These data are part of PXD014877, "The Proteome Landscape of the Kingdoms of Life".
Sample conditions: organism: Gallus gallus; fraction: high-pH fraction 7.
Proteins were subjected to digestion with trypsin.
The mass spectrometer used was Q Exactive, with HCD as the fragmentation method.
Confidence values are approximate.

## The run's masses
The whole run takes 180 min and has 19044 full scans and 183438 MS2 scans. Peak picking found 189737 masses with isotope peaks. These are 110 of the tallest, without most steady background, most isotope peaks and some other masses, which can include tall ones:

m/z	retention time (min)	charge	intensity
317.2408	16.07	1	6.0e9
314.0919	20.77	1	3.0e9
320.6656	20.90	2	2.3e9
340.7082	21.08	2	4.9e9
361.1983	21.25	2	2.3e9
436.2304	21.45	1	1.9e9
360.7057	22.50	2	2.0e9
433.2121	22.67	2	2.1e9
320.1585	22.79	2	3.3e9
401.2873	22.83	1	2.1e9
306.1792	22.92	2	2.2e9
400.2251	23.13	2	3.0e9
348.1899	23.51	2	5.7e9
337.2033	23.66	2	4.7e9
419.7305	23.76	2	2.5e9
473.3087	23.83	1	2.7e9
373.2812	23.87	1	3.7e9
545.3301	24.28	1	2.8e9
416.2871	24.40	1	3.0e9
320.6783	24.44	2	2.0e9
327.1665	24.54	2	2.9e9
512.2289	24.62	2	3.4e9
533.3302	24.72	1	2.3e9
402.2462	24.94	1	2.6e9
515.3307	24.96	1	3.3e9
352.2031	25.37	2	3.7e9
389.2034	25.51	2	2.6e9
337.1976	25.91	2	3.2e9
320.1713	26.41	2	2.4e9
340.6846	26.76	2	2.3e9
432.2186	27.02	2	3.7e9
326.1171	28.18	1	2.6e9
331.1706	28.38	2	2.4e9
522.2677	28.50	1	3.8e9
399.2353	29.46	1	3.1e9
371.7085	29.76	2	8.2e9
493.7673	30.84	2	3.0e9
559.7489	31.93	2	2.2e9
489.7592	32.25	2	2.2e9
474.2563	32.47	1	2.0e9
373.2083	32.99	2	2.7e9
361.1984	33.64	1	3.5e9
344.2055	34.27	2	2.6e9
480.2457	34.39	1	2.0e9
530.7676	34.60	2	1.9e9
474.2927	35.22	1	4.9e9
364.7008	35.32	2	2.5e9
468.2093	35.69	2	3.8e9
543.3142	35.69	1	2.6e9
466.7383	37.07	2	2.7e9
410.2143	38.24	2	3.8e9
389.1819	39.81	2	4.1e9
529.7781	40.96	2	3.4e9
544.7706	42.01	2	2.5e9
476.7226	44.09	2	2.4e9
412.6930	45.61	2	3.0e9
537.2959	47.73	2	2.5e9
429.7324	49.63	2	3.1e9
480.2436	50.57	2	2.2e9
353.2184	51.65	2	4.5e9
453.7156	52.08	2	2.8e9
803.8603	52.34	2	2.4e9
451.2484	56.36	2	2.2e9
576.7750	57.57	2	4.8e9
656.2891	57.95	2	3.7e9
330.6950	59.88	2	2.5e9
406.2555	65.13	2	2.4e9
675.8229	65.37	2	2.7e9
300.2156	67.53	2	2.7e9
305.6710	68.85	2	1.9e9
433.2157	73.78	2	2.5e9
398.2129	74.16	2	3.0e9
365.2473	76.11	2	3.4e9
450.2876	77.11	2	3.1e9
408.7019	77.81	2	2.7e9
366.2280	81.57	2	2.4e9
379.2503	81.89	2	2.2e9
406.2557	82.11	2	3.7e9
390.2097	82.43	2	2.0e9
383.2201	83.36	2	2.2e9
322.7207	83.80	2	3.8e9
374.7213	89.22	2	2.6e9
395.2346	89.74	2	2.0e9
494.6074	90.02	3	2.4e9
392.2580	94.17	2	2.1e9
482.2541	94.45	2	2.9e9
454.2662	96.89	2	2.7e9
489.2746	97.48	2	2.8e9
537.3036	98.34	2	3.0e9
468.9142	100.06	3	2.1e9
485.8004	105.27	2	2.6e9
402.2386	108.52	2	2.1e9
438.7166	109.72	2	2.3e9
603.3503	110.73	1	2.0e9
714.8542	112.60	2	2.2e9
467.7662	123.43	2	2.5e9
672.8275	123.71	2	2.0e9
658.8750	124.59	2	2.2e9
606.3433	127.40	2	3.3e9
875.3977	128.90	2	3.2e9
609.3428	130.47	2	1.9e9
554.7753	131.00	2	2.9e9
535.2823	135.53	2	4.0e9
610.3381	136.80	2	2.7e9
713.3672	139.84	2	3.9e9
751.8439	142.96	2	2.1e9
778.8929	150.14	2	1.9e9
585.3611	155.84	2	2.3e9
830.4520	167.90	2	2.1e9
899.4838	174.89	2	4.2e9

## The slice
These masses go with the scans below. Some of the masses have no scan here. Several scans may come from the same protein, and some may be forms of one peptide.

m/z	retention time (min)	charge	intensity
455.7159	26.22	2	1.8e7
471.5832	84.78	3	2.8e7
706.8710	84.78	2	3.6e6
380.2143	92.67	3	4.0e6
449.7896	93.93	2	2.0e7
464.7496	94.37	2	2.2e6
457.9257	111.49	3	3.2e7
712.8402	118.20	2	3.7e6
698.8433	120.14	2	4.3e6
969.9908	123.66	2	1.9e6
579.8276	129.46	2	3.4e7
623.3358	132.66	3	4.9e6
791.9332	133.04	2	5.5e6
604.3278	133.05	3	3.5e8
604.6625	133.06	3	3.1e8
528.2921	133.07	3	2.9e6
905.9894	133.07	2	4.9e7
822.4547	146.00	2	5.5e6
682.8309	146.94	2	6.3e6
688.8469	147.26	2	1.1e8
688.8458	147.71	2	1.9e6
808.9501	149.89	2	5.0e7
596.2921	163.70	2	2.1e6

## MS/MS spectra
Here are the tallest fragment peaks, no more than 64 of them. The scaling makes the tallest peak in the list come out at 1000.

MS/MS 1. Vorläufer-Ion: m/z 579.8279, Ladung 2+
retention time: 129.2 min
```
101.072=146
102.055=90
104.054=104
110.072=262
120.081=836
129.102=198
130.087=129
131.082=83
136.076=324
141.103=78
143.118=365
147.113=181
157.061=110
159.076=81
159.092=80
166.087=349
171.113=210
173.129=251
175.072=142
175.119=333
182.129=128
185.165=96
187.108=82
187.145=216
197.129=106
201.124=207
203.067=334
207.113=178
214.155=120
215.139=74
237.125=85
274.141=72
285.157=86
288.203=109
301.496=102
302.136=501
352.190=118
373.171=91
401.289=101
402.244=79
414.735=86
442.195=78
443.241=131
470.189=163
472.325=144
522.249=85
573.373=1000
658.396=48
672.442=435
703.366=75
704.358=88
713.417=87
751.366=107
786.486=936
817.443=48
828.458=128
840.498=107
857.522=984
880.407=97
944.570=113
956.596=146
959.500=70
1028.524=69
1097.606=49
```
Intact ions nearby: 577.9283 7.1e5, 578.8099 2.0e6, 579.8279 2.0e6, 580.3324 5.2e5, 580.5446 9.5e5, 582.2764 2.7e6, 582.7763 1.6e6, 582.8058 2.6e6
Sequence: SDVARAALEVK
How sure: 0.35
Fragment ions:
mz,ion
102.055,imm E
129.102,y1-18
130.087,y1-17
147.113,y1
175.072,a2
203.067,b2
274.141,a3
302.136,b3
373.171,b4
786.486,y7
840.498,y8-17
857.522,y8
956.596,y9

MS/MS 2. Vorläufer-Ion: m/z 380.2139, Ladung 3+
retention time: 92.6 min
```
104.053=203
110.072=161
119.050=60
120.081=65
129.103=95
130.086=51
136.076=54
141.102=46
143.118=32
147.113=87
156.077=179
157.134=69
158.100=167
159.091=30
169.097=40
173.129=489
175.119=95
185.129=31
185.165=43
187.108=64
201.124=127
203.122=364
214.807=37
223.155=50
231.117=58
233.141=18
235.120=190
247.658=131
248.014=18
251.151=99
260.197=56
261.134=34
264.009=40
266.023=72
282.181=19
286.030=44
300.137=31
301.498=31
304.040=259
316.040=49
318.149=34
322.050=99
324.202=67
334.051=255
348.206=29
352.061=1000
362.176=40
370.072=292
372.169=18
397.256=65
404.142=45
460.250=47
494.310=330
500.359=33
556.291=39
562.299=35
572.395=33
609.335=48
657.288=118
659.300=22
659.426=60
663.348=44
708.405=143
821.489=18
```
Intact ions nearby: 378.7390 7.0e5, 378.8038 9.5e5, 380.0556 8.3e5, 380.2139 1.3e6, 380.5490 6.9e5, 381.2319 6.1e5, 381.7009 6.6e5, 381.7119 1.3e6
Sequence: M[Oxidation]VAIVDPHIK
How sure: 0.99
Fragment ions:
mz,ion
104.053,imm M
110.072,imm H
129.103,y1-18
130.086,y1-17
147.113,y1
247.658,y4(2+)
260.197,y2
300.137,b3-18
318.149,b3
348.206,PHI internal
397.256,y3
494.310,y4
609.335,y5
708.405,y6
821.489,y7

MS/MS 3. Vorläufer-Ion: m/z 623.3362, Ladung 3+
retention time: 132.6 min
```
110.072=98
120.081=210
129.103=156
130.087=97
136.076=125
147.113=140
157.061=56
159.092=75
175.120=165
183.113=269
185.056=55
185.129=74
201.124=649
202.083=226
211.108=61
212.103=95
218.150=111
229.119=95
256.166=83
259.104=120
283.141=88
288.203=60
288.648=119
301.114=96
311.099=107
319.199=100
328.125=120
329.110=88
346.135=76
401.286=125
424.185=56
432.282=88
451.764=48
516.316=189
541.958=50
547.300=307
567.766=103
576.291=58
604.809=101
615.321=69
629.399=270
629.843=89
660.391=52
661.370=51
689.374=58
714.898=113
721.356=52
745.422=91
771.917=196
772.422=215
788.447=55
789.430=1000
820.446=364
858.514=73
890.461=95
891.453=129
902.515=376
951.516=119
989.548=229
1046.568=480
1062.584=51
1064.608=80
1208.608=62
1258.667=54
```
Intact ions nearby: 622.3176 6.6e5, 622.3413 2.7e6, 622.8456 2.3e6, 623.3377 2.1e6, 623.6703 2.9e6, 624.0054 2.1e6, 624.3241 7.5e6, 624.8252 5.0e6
Sequence: EVPNAVH[Carbamidomethyl]LYQLDITAK
How sure: 0.90
Fragment ions:
mz,ion
110.072,imm H
129.103,y1-18
130.087,y1-17
136.076,imm Y
147.113,y1
201.124,a2
211.108,b2-18
218.150,y2
229.119,b2
283.141,PNA internal
319.199,y3
432.282,y4
547.300,y14(3+)
576.291,PNAVH[Carbamidomethyl] internal
604.809,b10(2+)
629.843,y10(2+)
660.391,y6
689.374,PNAVH[Carbamidomethyl]L internal
714.898,y12(2+)
771.917,y13(2+)
772.422,y13(2+) 13C
788.447,y7
820.446,y14(2+)
951.516,y8
1064.608,y9
1208.608,b10

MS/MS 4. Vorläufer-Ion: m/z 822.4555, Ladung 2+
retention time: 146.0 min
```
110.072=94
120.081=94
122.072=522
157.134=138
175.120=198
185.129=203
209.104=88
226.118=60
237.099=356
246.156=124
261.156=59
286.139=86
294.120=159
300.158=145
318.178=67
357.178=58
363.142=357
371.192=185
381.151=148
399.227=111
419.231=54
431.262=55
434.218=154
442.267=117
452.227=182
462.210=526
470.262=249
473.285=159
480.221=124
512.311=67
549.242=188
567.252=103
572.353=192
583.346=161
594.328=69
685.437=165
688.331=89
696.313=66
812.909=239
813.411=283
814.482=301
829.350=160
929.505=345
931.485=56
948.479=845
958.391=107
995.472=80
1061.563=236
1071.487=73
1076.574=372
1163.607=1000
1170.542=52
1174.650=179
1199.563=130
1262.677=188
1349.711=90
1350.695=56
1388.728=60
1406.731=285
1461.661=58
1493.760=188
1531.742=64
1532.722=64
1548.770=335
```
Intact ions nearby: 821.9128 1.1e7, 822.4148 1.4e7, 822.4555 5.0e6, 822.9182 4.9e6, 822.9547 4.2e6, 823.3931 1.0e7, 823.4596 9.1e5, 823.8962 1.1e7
Sequence: ALADVIIPQEYGINK
How sure: 0.99
Fragment ions:
mz,ion
157.134,a2
185.129,b2
261.156,y2
286.139,ADV internal
371.192,b4
399.227,LADV internal
431.262,y4
442.267,a5
470.262,b5
583.346,b6
594.328,y5
688.331,PQEYGI internal
948.479,y8
1061.563,y9
1174.650,y10
Probably mixed in: IADFGFSNEFTVGNK (2+, m/z 823.40): b3 300.158, y3 318.178, y11 1199.563, y13 1461.661

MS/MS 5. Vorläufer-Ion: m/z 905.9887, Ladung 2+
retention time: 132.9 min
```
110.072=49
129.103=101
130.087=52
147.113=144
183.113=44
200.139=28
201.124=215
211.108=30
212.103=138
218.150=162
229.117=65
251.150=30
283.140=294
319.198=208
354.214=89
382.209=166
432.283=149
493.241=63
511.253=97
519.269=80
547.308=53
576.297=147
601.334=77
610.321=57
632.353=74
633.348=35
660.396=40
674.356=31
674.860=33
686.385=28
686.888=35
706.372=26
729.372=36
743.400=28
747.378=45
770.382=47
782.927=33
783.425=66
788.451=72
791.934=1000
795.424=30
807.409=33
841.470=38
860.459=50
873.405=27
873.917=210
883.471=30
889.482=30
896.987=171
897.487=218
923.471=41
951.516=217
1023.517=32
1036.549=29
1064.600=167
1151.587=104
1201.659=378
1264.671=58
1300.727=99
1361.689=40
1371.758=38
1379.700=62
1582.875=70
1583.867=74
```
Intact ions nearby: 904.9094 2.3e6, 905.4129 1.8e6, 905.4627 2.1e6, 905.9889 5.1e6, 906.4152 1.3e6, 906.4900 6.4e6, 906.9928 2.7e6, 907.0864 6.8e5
Against scan 3, this peptide measures about 57.02 Da lighter. The peaks in common include scan 3's y1, y2, y3, y4, y6, y7, y8 and y9. Moved by the same mass, divided by the ion's charge: that scan's b10 to 1151.587, b10(2+) to 576.297, y10(2+) to 601.334, y12(2+) to 686.385, y13(2+) to 743.400.
Sequence: EVPNAVHLYQLDITAK
How sure: 0.99
Fragment ions:
mz,ion
110.072,imm H
129.103,y1-18
130.087,y1-17
147.113,y1
200.139,y2-18
201.124,a2
211.108,b2-18
212.103,PN internal
218.150,y2
229.117,b2
251.150,HL internal
283.140,PNA internal
319.198,y3
382.209,VPNA internal
432.283,y4
493.241,b5-18
511.253,b5
519.269,PNAVH internal
547.308,y5
576.297,b10(2+)
601.334,y10(2+)
610.321,b6
632.353,PNAVHL internal
660.396,y6
686.385,y12(2+)
686.888,y12(2+) 13C
729.372,b7-18
743.400,y13(2+)
747.378,b7
782.927,y14-18(2+)
783.425,y14-17(2+)
788.451,y7
791.934,y14(2+)
841.470,y15(2+)
860.459,b8
896.987,p-18(2+)
897.487,p-18(2+) 13C
951.516,y8
1023.517,b9
1064.600,y9
1151.587,b10
1201.659,y10
1264.671,b11
1300.727,y11
1361.689,b12-18
1371.758,y12
1379.700,b12
1582.875,y14
1583.867,y14 13C

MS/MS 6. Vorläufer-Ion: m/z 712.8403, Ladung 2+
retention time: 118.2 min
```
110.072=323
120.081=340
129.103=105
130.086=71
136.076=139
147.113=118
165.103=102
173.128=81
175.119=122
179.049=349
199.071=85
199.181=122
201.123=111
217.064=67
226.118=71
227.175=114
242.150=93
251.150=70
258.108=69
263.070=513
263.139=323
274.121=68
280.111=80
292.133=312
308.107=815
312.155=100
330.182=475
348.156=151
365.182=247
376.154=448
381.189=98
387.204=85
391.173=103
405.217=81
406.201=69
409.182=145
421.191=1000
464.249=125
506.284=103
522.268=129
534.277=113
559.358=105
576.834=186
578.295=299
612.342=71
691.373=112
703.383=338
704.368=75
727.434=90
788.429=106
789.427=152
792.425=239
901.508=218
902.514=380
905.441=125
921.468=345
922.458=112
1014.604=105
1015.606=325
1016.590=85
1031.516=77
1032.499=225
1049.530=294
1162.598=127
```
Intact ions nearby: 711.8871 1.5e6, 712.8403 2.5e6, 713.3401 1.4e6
Sequence: M[Oxidation]DLQETINVW[Dioxidation]K
How sure: 0.90
Fragment ions:
mz,ion
129.103,y1-18
130.086,y1-17
147.113,y1
199.071,b2-64
263.070,b2
312.155,b3-64
348.156,a3
365.182,y2
376.154,b3
464.249,y3
578.295,y4
691.373,y5
792.425,y6
921.468,y7
1031.516,y8-18
1032.499,y8-17
1049.530,y8
1162.598,y9

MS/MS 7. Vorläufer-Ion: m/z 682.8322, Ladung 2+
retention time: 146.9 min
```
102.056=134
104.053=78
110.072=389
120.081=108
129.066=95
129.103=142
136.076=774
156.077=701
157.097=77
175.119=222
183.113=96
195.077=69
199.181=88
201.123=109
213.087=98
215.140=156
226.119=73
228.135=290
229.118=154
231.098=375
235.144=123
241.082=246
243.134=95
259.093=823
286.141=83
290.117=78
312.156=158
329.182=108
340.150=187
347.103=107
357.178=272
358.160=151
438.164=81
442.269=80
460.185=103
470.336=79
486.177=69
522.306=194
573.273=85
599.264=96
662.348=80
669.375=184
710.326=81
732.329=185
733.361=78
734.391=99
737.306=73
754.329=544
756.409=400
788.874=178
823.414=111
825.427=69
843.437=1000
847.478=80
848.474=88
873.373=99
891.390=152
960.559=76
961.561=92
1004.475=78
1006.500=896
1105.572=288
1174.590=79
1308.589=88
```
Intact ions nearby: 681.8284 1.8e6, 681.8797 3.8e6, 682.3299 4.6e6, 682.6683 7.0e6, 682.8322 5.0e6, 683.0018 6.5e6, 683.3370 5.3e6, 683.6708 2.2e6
Sequence: EEVYSSFSFLR via the M+1 peak
How sure: 0.99
Fragment ions:
mz,ion
102.056,a1
120.081,imm F
136.076,imm Y
175.119,y1
201.123,EV-28 internal
229.118,EV internal
231.098,a2
241.082,b2-18
259.093,b2
340.150,b3-18
358.160,b3
522.306,y4
669.375,y5
756.409,y6
825.427,y7-18
843.437,y7
1006.500,y8
1105.572,y9

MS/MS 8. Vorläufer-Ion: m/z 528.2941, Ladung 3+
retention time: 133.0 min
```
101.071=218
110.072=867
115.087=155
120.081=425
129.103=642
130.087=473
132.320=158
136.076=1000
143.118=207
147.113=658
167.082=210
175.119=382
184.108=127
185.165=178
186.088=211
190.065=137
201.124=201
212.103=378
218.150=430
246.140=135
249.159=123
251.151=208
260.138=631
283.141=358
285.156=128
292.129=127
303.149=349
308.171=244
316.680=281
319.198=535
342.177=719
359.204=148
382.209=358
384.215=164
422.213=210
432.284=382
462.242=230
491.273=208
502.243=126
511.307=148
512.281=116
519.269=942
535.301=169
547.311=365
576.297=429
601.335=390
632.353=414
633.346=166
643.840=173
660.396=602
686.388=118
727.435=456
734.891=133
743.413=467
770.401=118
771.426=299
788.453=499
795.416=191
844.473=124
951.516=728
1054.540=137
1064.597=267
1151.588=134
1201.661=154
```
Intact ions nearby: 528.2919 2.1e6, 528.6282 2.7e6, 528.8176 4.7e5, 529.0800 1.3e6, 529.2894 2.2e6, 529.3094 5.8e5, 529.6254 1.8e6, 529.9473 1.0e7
Compared with scan 5, the neutral mass is about 228.10 Da lighter. The two peak together, so the shorter may have broken off the longer in the ion source. Recurring here: scan 5's y6, y7, y8, y9, y10, y10(2+), y12(2+) and y13(2+). Moved by the same mass, divided by the ion's charge: scan 5's b6 to 382.209 (b4 here), b7 to 519.269 (b5 here), b8 to 632.353 (b6 here), b9 to 795.416 (b7 here), b10(2+) to 462.242 (b8(2+) here).
Sequence: PNAVHLYQLDITAK
How sure: 0.90
Fragment ions:
mz,ion
101.071,imm Q
110.072,imm H
129.103,y1-18
130.087,y1-17
136.076,imm Y
147.113,y1
184.108,a2
186.088,NA internal
201.124,y2-17
212.103,b2
218.150,y2
251.151,HL internal
260.138,b5(2+)
283.141,b3
285.156,NAV internal
292.129,YQ internal
308.171,AVH internal
316.680,b6(2+)
319.198,y3
382.209,b4
422.213,NAVH internal
432.284,y4
462.242,b8(2+)
491.273,a5
502.243,b5-17
519.269,b5
547.311,y5
576.297,b10(2+)
601.335,y10(2+)
632.353,b6
660.396,y6
686.388,y12(2+)
734.891,y13-17(2+)
743.413,y13(2+)
771.426,y7-17
788.453,y7
795.416,b7
951.516,y8
1064.597,y9
1151.588,b10
1201.661,y10

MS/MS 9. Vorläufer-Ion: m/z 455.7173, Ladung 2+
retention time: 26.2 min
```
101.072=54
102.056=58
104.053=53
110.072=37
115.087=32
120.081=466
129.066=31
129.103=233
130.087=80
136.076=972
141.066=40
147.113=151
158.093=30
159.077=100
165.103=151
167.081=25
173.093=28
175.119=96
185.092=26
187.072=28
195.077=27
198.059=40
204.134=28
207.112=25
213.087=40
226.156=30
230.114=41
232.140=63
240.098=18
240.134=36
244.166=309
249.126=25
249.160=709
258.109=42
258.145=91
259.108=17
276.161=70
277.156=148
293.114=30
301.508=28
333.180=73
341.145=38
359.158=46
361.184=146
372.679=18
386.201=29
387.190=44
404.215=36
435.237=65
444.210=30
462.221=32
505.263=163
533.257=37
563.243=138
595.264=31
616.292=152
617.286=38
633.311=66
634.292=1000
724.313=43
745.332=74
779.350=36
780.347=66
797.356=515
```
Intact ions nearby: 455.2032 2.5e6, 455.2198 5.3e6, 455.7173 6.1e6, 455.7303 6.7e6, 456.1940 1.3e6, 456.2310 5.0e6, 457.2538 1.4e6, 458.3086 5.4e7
Sequence: IYASDEGR
How sure: 0.90
Fragment ions:
mz,ion
102.056,imm E
136.076,imm Y
158.093,y1-17
175.119,y1
232.140,y2
249.160,a2
277.156,b2
361.184,y3
563.243,y5

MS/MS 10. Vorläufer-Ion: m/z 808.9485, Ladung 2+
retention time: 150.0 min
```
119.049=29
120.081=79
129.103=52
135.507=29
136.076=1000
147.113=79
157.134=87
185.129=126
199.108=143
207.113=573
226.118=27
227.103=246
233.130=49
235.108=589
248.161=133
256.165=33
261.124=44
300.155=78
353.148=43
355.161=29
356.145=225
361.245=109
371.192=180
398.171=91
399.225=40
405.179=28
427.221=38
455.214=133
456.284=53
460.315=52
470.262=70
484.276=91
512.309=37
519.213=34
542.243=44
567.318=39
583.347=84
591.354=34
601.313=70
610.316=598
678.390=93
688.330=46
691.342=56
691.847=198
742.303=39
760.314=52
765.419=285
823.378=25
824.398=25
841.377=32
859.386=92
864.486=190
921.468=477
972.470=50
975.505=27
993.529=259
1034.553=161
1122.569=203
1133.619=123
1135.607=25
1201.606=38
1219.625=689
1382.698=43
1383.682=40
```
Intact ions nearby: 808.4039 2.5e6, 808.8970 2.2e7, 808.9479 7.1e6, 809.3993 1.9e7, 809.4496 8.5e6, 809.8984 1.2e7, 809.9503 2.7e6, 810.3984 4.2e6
Sequence: ALADIVIPQEYGISK
How sure: 0.99
Fragment ions:
mz,ion
129.103,y1-18
136.076,imm Y
147.113,y1
157.134,a2
185.129,b2
256.165,b3
300.155,LAD internal
355.161,PQE internal
371.192,b4
399.225,ADIV internal
456.284,a5
484.276,b5
567.318,y5
583.347,b6
688.330,PQEYGI internal
921.468,y8
1034.553,y9
1133.619,y10
Probably mixed in: SFYPEEVSSMVLTK (2+, m/z 808.90): b2 235.108, y2 248.161, y3 361.245, b3 398.171, y4 460.315, y5 591.354, y6 678.390, y7 765.419, y8 864.486, y9 993.529, y10 1122.569, y11 1219.625

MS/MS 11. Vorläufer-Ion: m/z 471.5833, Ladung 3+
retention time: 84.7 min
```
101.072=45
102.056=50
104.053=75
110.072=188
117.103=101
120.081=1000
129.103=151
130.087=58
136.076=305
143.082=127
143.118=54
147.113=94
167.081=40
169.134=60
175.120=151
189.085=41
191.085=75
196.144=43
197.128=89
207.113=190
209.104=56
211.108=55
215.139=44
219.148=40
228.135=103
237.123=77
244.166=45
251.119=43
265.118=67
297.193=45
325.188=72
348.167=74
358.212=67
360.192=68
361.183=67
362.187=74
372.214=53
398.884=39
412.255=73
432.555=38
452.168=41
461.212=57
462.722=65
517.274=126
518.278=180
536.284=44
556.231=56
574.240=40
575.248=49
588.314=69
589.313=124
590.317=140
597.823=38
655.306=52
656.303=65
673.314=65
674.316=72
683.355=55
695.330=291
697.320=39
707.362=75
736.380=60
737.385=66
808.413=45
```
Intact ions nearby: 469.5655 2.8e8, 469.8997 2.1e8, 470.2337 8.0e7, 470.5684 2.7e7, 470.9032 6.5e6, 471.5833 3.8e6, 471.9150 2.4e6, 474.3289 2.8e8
Sequence: VQLTYLPHGC[Carbamidomethyl]PK
How sure: 0.99
Fragment ions:
mz,ion
101.072,imm Q
110.072,imm H
129.103,y1-18
130.087,y1-17
136.076,imm Y
147.113,y1
211.108,b2-17
228.135,b2
244.166,y2
348.167,y6(2+)
452.168,PHGC[Carbamidomethyl] internal
695.330,y6
808.413,y7

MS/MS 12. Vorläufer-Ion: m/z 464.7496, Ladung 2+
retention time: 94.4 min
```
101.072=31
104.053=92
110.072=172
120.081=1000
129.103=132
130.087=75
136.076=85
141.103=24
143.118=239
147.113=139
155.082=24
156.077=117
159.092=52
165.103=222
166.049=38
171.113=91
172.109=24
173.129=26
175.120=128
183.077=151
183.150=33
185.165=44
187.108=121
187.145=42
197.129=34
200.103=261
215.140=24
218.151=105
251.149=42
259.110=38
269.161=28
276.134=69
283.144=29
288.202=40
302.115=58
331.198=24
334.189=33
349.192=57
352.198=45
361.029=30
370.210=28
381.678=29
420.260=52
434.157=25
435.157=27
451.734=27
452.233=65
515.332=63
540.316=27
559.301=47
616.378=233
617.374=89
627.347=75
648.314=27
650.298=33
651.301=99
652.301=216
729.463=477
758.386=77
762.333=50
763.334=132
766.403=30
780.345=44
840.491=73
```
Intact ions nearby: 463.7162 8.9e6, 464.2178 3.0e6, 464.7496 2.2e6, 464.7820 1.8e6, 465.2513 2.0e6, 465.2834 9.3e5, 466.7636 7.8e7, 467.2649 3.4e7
Sequence: AVMSGLTLH
How sure: 0.85
Fragment ions:
mz,ion
104.053,imm M
110.072,imm H
143.118,a2
156.077,y1
171.113,b2
251.149,y2-18
269.161,y2
352.198,y3-18
370.210,y3
540.316,y5
627.347,y6
758.386,y7

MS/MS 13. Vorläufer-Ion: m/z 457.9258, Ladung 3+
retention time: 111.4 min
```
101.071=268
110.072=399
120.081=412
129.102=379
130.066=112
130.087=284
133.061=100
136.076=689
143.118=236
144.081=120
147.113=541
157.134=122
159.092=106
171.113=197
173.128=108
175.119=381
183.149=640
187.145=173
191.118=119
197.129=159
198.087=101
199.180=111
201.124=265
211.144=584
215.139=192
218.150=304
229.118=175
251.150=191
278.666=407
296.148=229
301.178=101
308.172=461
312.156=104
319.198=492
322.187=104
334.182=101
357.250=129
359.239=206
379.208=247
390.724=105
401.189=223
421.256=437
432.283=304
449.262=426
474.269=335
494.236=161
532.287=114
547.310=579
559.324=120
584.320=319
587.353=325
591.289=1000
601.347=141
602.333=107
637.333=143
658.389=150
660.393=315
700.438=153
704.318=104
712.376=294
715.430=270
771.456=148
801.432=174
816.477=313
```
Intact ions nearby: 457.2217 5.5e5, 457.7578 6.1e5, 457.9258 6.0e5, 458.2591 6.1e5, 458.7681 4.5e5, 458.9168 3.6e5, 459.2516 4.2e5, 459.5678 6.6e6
Relative to scan 8, the neutral mass is about 211.10 Da lighter. Recurring here: that scan's y1, y2, y3, y4, y5 and y6. Shifted by that mass: that scan's b5 to 308.172 (b3 here), b6 to 421.256 (b4 here), b7 to 584.320 (b5 here).
Sequence: AVHLYQLDITAK
How sure: 0.99
Fragment ions:
mz,ion
101.071,imm Q
110.072,imm H
129.102,y1-18
130.087,y1-17
136.076,imm Y
143.118,a2
147.113,y1
171.113,b2
201.124,y2-17
218.150,y2
308.172,b3
319.198,y3
322.187,y6-17(2+)
421.256,b4
432.283,y4
547.310,y5
584.320,b5
660.393,y6
712.376,b6

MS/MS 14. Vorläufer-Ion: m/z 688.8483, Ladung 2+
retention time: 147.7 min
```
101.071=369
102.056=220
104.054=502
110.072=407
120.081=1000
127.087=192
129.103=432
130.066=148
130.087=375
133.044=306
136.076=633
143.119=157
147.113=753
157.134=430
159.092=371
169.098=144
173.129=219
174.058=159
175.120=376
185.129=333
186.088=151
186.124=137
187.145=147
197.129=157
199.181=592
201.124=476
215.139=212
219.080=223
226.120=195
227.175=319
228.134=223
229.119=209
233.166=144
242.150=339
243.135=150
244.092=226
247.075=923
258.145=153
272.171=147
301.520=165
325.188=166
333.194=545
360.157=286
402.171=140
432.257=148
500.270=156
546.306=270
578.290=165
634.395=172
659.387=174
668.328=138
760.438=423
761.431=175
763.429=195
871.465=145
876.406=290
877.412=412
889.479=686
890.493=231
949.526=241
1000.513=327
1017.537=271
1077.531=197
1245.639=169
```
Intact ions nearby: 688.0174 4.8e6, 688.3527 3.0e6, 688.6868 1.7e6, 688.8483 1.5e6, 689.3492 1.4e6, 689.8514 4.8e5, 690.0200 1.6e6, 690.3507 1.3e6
Sequence: MDLQETINVWK
How sure: 0.99
Fragment ions:
mz,ion
101.071,imm Q
102.056,imm E
104.054,imm M
129.103,y1-18
130.087,y1-17
147.113,y1
159.092,imm W
219.080,a2
247.075,b2
333.194,y2
360.157,b3
432.257,y3
500.270,y8-18(2+)
546.306,y4
659.387,y5
760.438,y6
871.465,y7-18
889.479,y7
1000.513,y8-17
1017.537,y8
1245.639,y10

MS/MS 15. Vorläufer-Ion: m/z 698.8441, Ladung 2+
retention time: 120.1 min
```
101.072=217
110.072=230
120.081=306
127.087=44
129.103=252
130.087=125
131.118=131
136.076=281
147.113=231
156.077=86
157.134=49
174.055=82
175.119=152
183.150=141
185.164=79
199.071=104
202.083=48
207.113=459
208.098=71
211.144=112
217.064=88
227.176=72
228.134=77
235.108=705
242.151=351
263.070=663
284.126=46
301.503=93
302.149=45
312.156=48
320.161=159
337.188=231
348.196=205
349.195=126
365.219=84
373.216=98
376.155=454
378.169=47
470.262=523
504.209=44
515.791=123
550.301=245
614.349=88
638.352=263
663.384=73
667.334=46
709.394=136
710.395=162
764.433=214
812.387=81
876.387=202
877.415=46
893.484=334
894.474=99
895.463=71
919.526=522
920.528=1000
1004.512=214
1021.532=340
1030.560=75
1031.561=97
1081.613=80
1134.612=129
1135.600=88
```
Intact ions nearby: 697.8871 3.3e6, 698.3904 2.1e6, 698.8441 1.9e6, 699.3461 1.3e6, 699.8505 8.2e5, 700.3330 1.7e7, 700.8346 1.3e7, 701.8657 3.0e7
Compared with scan 6, this peptide measures about 27.99 Da lighter. Recurring here: that scan's b2, b3 and y1. Moved by the same mass: that scan's y2 to 337.188, y4 to 550.301, y5 to 663.384, y6 to 764.433, y7 to 893.484.
Sequence: M[Oxidation]DLQETINVW[Trp->Kynurenin]K
How sure: 0.90
Fragment ions:
mz,ion
101.072,imm Q
129.103,y1-18
130.087,y1-17
147.113,y1
199.071,b2-64
263.070,b2
312.156,b3-64
320.161,y2-17
337.188,y2
376.155,b3
504.209,b4
550.301,y4
663.384,y5
764.433,y6
893.484,y7
1004.512,y8-17
1021.532,y8
1134.612,y9

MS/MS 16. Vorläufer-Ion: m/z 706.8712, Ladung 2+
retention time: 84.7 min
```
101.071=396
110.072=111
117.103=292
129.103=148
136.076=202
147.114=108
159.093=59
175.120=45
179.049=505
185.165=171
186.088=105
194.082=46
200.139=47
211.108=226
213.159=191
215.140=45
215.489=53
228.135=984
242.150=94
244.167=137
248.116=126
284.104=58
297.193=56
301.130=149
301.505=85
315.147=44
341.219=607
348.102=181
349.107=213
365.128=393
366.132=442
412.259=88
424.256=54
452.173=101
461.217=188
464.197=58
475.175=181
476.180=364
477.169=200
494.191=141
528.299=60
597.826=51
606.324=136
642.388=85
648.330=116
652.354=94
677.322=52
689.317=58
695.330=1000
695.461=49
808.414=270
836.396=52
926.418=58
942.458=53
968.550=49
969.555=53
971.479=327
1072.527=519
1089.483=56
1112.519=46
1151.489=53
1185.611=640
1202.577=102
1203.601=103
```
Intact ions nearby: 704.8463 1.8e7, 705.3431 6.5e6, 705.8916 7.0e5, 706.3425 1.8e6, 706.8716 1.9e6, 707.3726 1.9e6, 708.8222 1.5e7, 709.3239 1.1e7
Same neutral mass as scan 11, in a different charge state and at about the same time. Recurring here: scan 11's b2, y1, y2, y6 and y7.
Sequence: VQLTYLPHGC[Carbamidomethyl]PK
How sure: 0.99
Fragment ions:
mz,ion
101.071,imm Q
110.072,imm H
129.103,y1-18
136.076,imm Y
147.114,y1
200.139,a2
211.108,b2-17
215.140,LT internal
228.135,b2
242.150,QL internal
244.167,y2
341.219,b3
424.256,b4-18
452.173,PHGC[Carbamidomethyl] internal
461.217,y4
648.330,y11-18(2+)
695.330,y6
808.414,y7
971.479,y8
1072.527,y9
1185.611,y10

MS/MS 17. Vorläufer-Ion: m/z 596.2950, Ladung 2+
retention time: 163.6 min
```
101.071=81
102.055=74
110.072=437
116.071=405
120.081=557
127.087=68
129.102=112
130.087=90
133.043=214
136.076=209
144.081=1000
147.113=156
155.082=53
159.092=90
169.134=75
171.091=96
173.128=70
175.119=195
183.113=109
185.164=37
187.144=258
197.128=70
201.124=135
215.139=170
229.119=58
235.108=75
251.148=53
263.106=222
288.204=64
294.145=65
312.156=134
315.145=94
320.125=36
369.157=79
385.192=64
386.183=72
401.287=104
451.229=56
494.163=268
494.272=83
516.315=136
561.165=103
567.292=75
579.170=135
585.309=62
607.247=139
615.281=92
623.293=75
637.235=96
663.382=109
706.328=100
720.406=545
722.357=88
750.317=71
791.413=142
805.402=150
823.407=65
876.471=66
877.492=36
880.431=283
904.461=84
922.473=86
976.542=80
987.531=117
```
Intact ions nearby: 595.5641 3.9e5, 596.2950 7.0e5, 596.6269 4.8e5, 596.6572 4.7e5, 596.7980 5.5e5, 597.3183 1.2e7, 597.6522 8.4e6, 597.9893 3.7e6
Sequence: [Gln->pyro-Glu]-QTVC[Carbamidomethyl]GFDLLR
How sure: 0.99
Fragment ions:
mz,ion
101.071,imm Q
120.081,imm F
133.043,imm C(cam)
175.119,y1
288.204,y2
294.145,b3-18
312.156,b3
320.125,GFD internal
401.287,y3
516.315,y4
663.382,y5
720.406,y6
880.431,y7

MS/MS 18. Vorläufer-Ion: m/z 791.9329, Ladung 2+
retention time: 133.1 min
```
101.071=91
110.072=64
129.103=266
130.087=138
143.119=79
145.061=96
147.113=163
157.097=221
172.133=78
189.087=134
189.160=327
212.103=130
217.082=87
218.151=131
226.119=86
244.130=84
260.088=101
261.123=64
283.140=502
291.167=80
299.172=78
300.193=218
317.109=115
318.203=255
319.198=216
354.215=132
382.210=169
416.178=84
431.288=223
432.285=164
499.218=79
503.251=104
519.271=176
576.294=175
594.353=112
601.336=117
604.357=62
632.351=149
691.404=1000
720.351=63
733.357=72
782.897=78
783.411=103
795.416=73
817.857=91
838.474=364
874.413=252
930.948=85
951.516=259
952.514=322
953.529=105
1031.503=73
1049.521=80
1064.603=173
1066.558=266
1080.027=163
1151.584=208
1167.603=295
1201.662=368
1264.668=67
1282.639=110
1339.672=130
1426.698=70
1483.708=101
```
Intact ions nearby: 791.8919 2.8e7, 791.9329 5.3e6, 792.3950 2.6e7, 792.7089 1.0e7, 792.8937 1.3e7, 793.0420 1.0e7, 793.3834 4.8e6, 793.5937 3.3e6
The same neutral mass as scan 8, at another charge and at about the same time. Shared peaks include that scan's y1, y2, y3, y4, y8, y9, y10 and y10(2+).
Sequence: PNAVHLYQLDITAK
How sure: 0.99
Fragment ions:
mz,ion
101.071,imm Q
110.072,imm H
129.103,y1-18
130.087,y1-17
147.113,y1
212.103,b2
218.151,y2
283.140,b3
319.198,y3
354.215,a4
382.210,b4
432.285,y4
519.271,b5
576.294,b10(2+)
601.336,y10(2+)
604.357,a6
632.351,b6
783.411,p-17(2+)
795.416,b7
951.516,y8
1064.603,y9
1151.584,b10
1201.662,y10
1264.668,b11

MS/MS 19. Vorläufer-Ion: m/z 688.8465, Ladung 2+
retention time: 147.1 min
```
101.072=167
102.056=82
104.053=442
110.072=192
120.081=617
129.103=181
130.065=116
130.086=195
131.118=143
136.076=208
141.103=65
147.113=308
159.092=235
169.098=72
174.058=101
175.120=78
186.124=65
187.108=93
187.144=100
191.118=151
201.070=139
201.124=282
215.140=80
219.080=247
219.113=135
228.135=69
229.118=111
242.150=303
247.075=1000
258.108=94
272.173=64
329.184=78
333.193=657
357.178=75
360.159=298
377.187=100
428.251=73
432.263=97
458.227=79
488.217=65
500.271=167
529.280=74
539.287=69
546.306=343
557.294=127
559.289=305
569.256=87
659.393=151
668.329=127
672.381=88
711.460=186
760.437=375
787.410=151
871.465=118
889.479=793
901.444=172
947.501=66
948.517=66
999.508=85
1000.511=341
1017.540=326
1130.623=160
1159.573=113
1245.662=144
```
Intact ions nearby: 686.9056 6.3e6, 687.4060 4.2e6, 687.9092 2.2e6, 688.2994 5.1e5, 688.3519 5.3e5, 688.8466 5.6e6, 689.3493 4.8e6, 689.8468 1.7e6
The same precursor as scan 14. The peaks in common include scan 14's y2, y3, y4, y5, y6, y7, y8 and y10.
Sequence: MDLQETINVWK
How sure: 0.99
Fragment ions:
mz,ion
101.072,imm Q
102.056,imm E
104.053,imm M
129.103,y1-18
130.086,y1-17
147.113,y1
159.092,imm W
187.144,TI-28 internal
201.124,DL-28 internal
215.140,TI internal
219.080,a2
228.135,IN internal
229.118,DL internal
242.150,LQ internal
247.075,b2
258.108,QE internal
329.184,TIN internal
333.193,y2
357.178,DLQ internal
360.159,b3
428.251,TINV internal
432.263,y3
458.227,ETIN internal
488.217,b4
500.271,y8-18(2+)
529.280,y4-17
546.306,y4
659.393,y5
760.437,y6
871.465,y7-18
889.479,y7
1000.511,y8-17
1017.540,y8
1130.623,y9
1245.662,y10

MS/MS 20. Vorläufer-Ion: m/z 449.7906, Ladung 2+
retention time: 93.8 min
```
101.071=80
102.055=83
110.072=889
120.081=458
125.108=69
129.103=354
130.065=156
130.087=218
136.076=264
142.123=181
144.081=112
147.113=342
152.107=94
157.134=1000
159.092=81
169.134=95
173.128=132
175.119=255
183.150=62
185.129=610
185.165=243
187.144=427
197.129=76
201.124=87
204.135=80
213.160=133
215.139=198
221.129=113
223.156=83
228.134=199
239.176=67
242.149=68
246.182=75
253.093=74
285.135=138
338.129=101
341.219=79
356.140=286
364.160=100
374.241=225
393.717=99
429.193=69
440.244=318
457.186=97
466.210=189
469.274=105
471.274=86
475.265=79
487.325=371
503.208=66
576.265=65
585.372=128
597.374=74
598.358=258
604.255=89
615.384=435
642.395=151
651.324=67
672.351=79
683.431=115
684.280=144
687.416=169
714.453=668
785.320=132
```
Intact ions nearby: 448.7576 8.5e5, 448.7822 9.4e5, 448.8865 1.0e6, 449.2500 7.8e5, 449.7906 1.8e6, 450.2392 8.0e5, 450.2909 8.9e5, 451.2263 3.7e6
Sequence: ALVQLGAVK
How sure: 0.99
Fragment ions:
mz,ion
101.071,imm Q
129.103,y1-18
130.087,y1-17
147.113,y1
157.134,a2
185.129,b2
228.134,GAV internal
242.149,LGA internal
246.182,y2
341.219,LVQ internal
374.241,y4
487.325,y5
598.358,y6-17
615.384,y6
714.453,y7

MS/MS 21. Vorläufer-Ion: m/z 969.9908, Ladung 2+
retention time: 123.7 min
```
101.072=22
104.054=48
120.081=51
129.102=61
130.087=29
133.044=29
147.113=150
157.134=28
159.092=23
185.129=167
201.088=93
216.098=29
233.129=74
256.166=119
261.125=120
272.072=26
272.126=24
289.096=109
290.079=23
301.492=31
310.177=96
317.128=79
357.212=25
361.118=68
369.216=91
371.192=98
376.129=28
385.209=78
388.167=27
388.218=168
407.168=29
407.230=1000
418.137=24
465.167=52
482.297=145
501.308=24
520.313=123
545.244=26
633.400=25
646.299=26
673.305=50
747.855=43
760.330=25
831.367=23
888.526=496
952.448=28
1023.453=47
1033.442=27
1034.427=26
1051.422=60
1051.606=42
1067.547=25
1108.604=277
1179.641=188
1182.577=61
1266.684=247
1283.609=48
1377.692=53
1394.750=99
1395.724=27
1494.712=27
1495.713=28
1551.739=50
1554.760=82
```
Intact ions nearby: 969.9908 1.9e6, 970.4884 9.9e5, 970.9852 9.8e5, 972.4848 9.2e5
Sequence: LAAEC[Carbamidomethyl]QSAGYPGTLIPYK
How sure: 0.90
Fragment ions:
mz,ion
101.072,imm Q
129.102,y1-18
130.087,y1-17
133.044,imm C(cam)
147.113,y1
157.134,a2
185.129,b2
201.088,AE internal
216.098,QS internal
233.129,YP-28 internal
256.166,b3
261.125,YP internal
272.072,EC[Carbamidomethyl]-18 internal
272.126,AAE internal
289.096,C[Carbamidomethyl]Q internal
290.079,EC[Carbamidomethyl] internal
310.177,y2
357.212,a4
361.118,AEC[Carbamidomethyl] internal
369.216,PGTL internal
376.129,C[Carbamidomethyl]QS internal
385.209,b4
407.230,y3
418.137,EC[Carbamidomethyl]Q internal
482.297,PGTLI internal
520.313,y4
545.244,b5
633.400,y5
673.305,b6
760.330,b7
831.367,b8
888.526,y8
1033.442,b10-18
1034.427,b10-17
1108.604,y10
1179.641,y11
1266.684,y12
1377.692,y13-17
1394.750,y13
1554.760,y14

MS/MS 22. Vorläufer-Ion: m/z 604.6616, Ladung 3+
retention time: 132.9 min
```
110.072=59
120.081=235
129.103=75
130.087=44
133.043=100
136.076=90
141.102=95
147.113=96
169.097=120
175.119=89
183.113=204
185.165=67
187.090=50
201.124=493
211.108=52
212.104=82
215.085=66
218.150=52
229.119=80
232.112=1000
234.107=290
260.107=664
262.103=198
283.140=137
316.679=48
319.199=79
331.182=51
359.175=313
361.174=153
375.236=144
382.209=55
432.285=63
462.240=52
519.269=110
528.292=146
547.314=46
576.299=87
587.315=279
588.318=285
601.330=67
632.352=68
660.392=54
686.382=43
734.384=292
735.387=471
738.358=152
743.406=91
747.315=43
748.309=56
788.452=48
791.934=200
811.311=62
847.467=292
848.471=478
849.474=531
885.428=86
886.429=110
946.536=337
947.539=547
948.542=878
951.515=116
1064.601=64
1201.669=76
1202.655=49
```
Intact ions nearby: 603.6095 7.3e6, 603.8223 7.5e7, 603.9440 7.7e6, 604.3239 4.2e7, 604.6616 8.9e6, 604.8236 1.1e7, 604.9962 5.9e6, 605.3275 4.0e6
Sequence: EVPNAVHLYQLDITAK via the M+1 peak
How sure: 0.99
Fragment ions:
mz,ion
110.072,imm H
129.103,y1-18
130.087,y1-17
136.076,imm Y
147.113,y1
201.124,a2
211.108,b2-18
218.150,y2
229.119,b2
319.199,y3
432.285,y4
528.292,y14(3+)
547.314,y5
576.299,b10(2+)
601.330,y10(2+)
660.392,y6
686.382,y12(2+)
743.406,y13(2+)
788.452,y7
791.934,y14(2+)
951.515,y8
1064.601,y9
1201.669,y10

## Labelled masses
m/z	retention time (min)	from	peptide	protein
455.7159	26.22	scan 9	IYASDEGR	PPIP5K2 (or a close relative)
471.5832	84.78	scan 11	VQLTYLPHGC[Carbamidomethyl]PK	PPIP5K2
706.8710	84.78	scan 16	VQLTYLPHGC[Carbamidomethyl]PK	PPIP5K2
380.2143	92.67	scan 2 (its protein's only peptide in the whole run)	M[Oxidation]VAIVDPHIK	ganabb (rests on one peptide)
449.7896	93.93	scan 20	ALVQLGAVK	GNPAT
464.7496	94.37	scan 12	AVMSGLTLH	GNPAT
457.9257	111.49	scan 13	AVHLYQLDITAK	NDUFA6
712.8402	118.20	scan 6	M[Oxidation]DLQETINVW[Dioxidation]K	NDUFA6
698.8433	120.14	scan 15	M[Oxidation]DLQETINVW[Trp->Kynurenin]K	NDUFA6
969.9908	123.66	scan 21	LAAEC[Carbamidomethyl]QSAGYPGTLIPYK	DHRS11
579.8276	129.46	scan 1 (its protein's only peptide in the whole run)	SDVARAALEVK (only a guess)	Rac GTPase-activating protein 1 (A0ACD6B6I5), if the peptide is right (rests on one peptide)
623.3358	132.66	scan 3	EVPNAVH[Carbamidomethyl]LYQLDITAK	NDUFA6
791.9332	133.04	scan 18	PNAVHLYQLDITAK	NDUFA6
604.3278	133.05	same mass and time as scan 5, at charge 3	EVPNAVHLYQLDITAK	NDUFA6
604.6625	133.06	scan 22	EVPNAVHLYQLDITAK via the M+1 peak	NDUFA6
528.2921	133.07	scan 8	PNAVHLYQLDITAK	NDUFA6
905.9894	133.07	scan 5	EVPNAVHLYQLDITAK	NDUFA6
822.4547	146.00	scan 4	ALADVIIPQEYGINK	a variant or close relative of PPIP5K2
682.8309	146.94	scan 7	EEVYSSFSFLR via the M+1 peak	GNPAT
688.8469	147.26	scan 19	MDLQETINVWK	NDUFA6
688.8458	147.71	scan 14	MDLQETINVWK	NDUFA6
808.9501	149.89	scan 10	ALADIVIPQEYGISK	PPIP5K2
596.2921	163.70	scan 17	[Gln->pyro-Glu]-QTVC[Carbamidomethyl]GFDLLR	PPIP5K2 (or a close relative)

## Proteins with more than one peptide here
- Scans 3, 5, 6, 8, 13, 14, 15, 18, 19 and 22: 4 peptides of NADH dehydrogenase [ubiquinone] 1 alpha subcomplex subunit 6 (NDUFA6, A0A1D5P4B1). These scans cover residues 36-51 and 82-92 of its 122 residues.
- Scans 4, 9, 10, 11, 16 and 17: 5 peptides of Inositol hexakisphosphate and diphosphoinositol-pentakisphosphate kinase (PPIP5K2, A0A1D5P1M9) or of its close relatives.
- Scans 7, 12 and 20: 3 peptides of Dihydroxyacetone phosphate acyltransferase (GNPAT, A0A8V0YAP6). These scans cover residues 483-491, 558-568 and 684-692 of its 730 residues.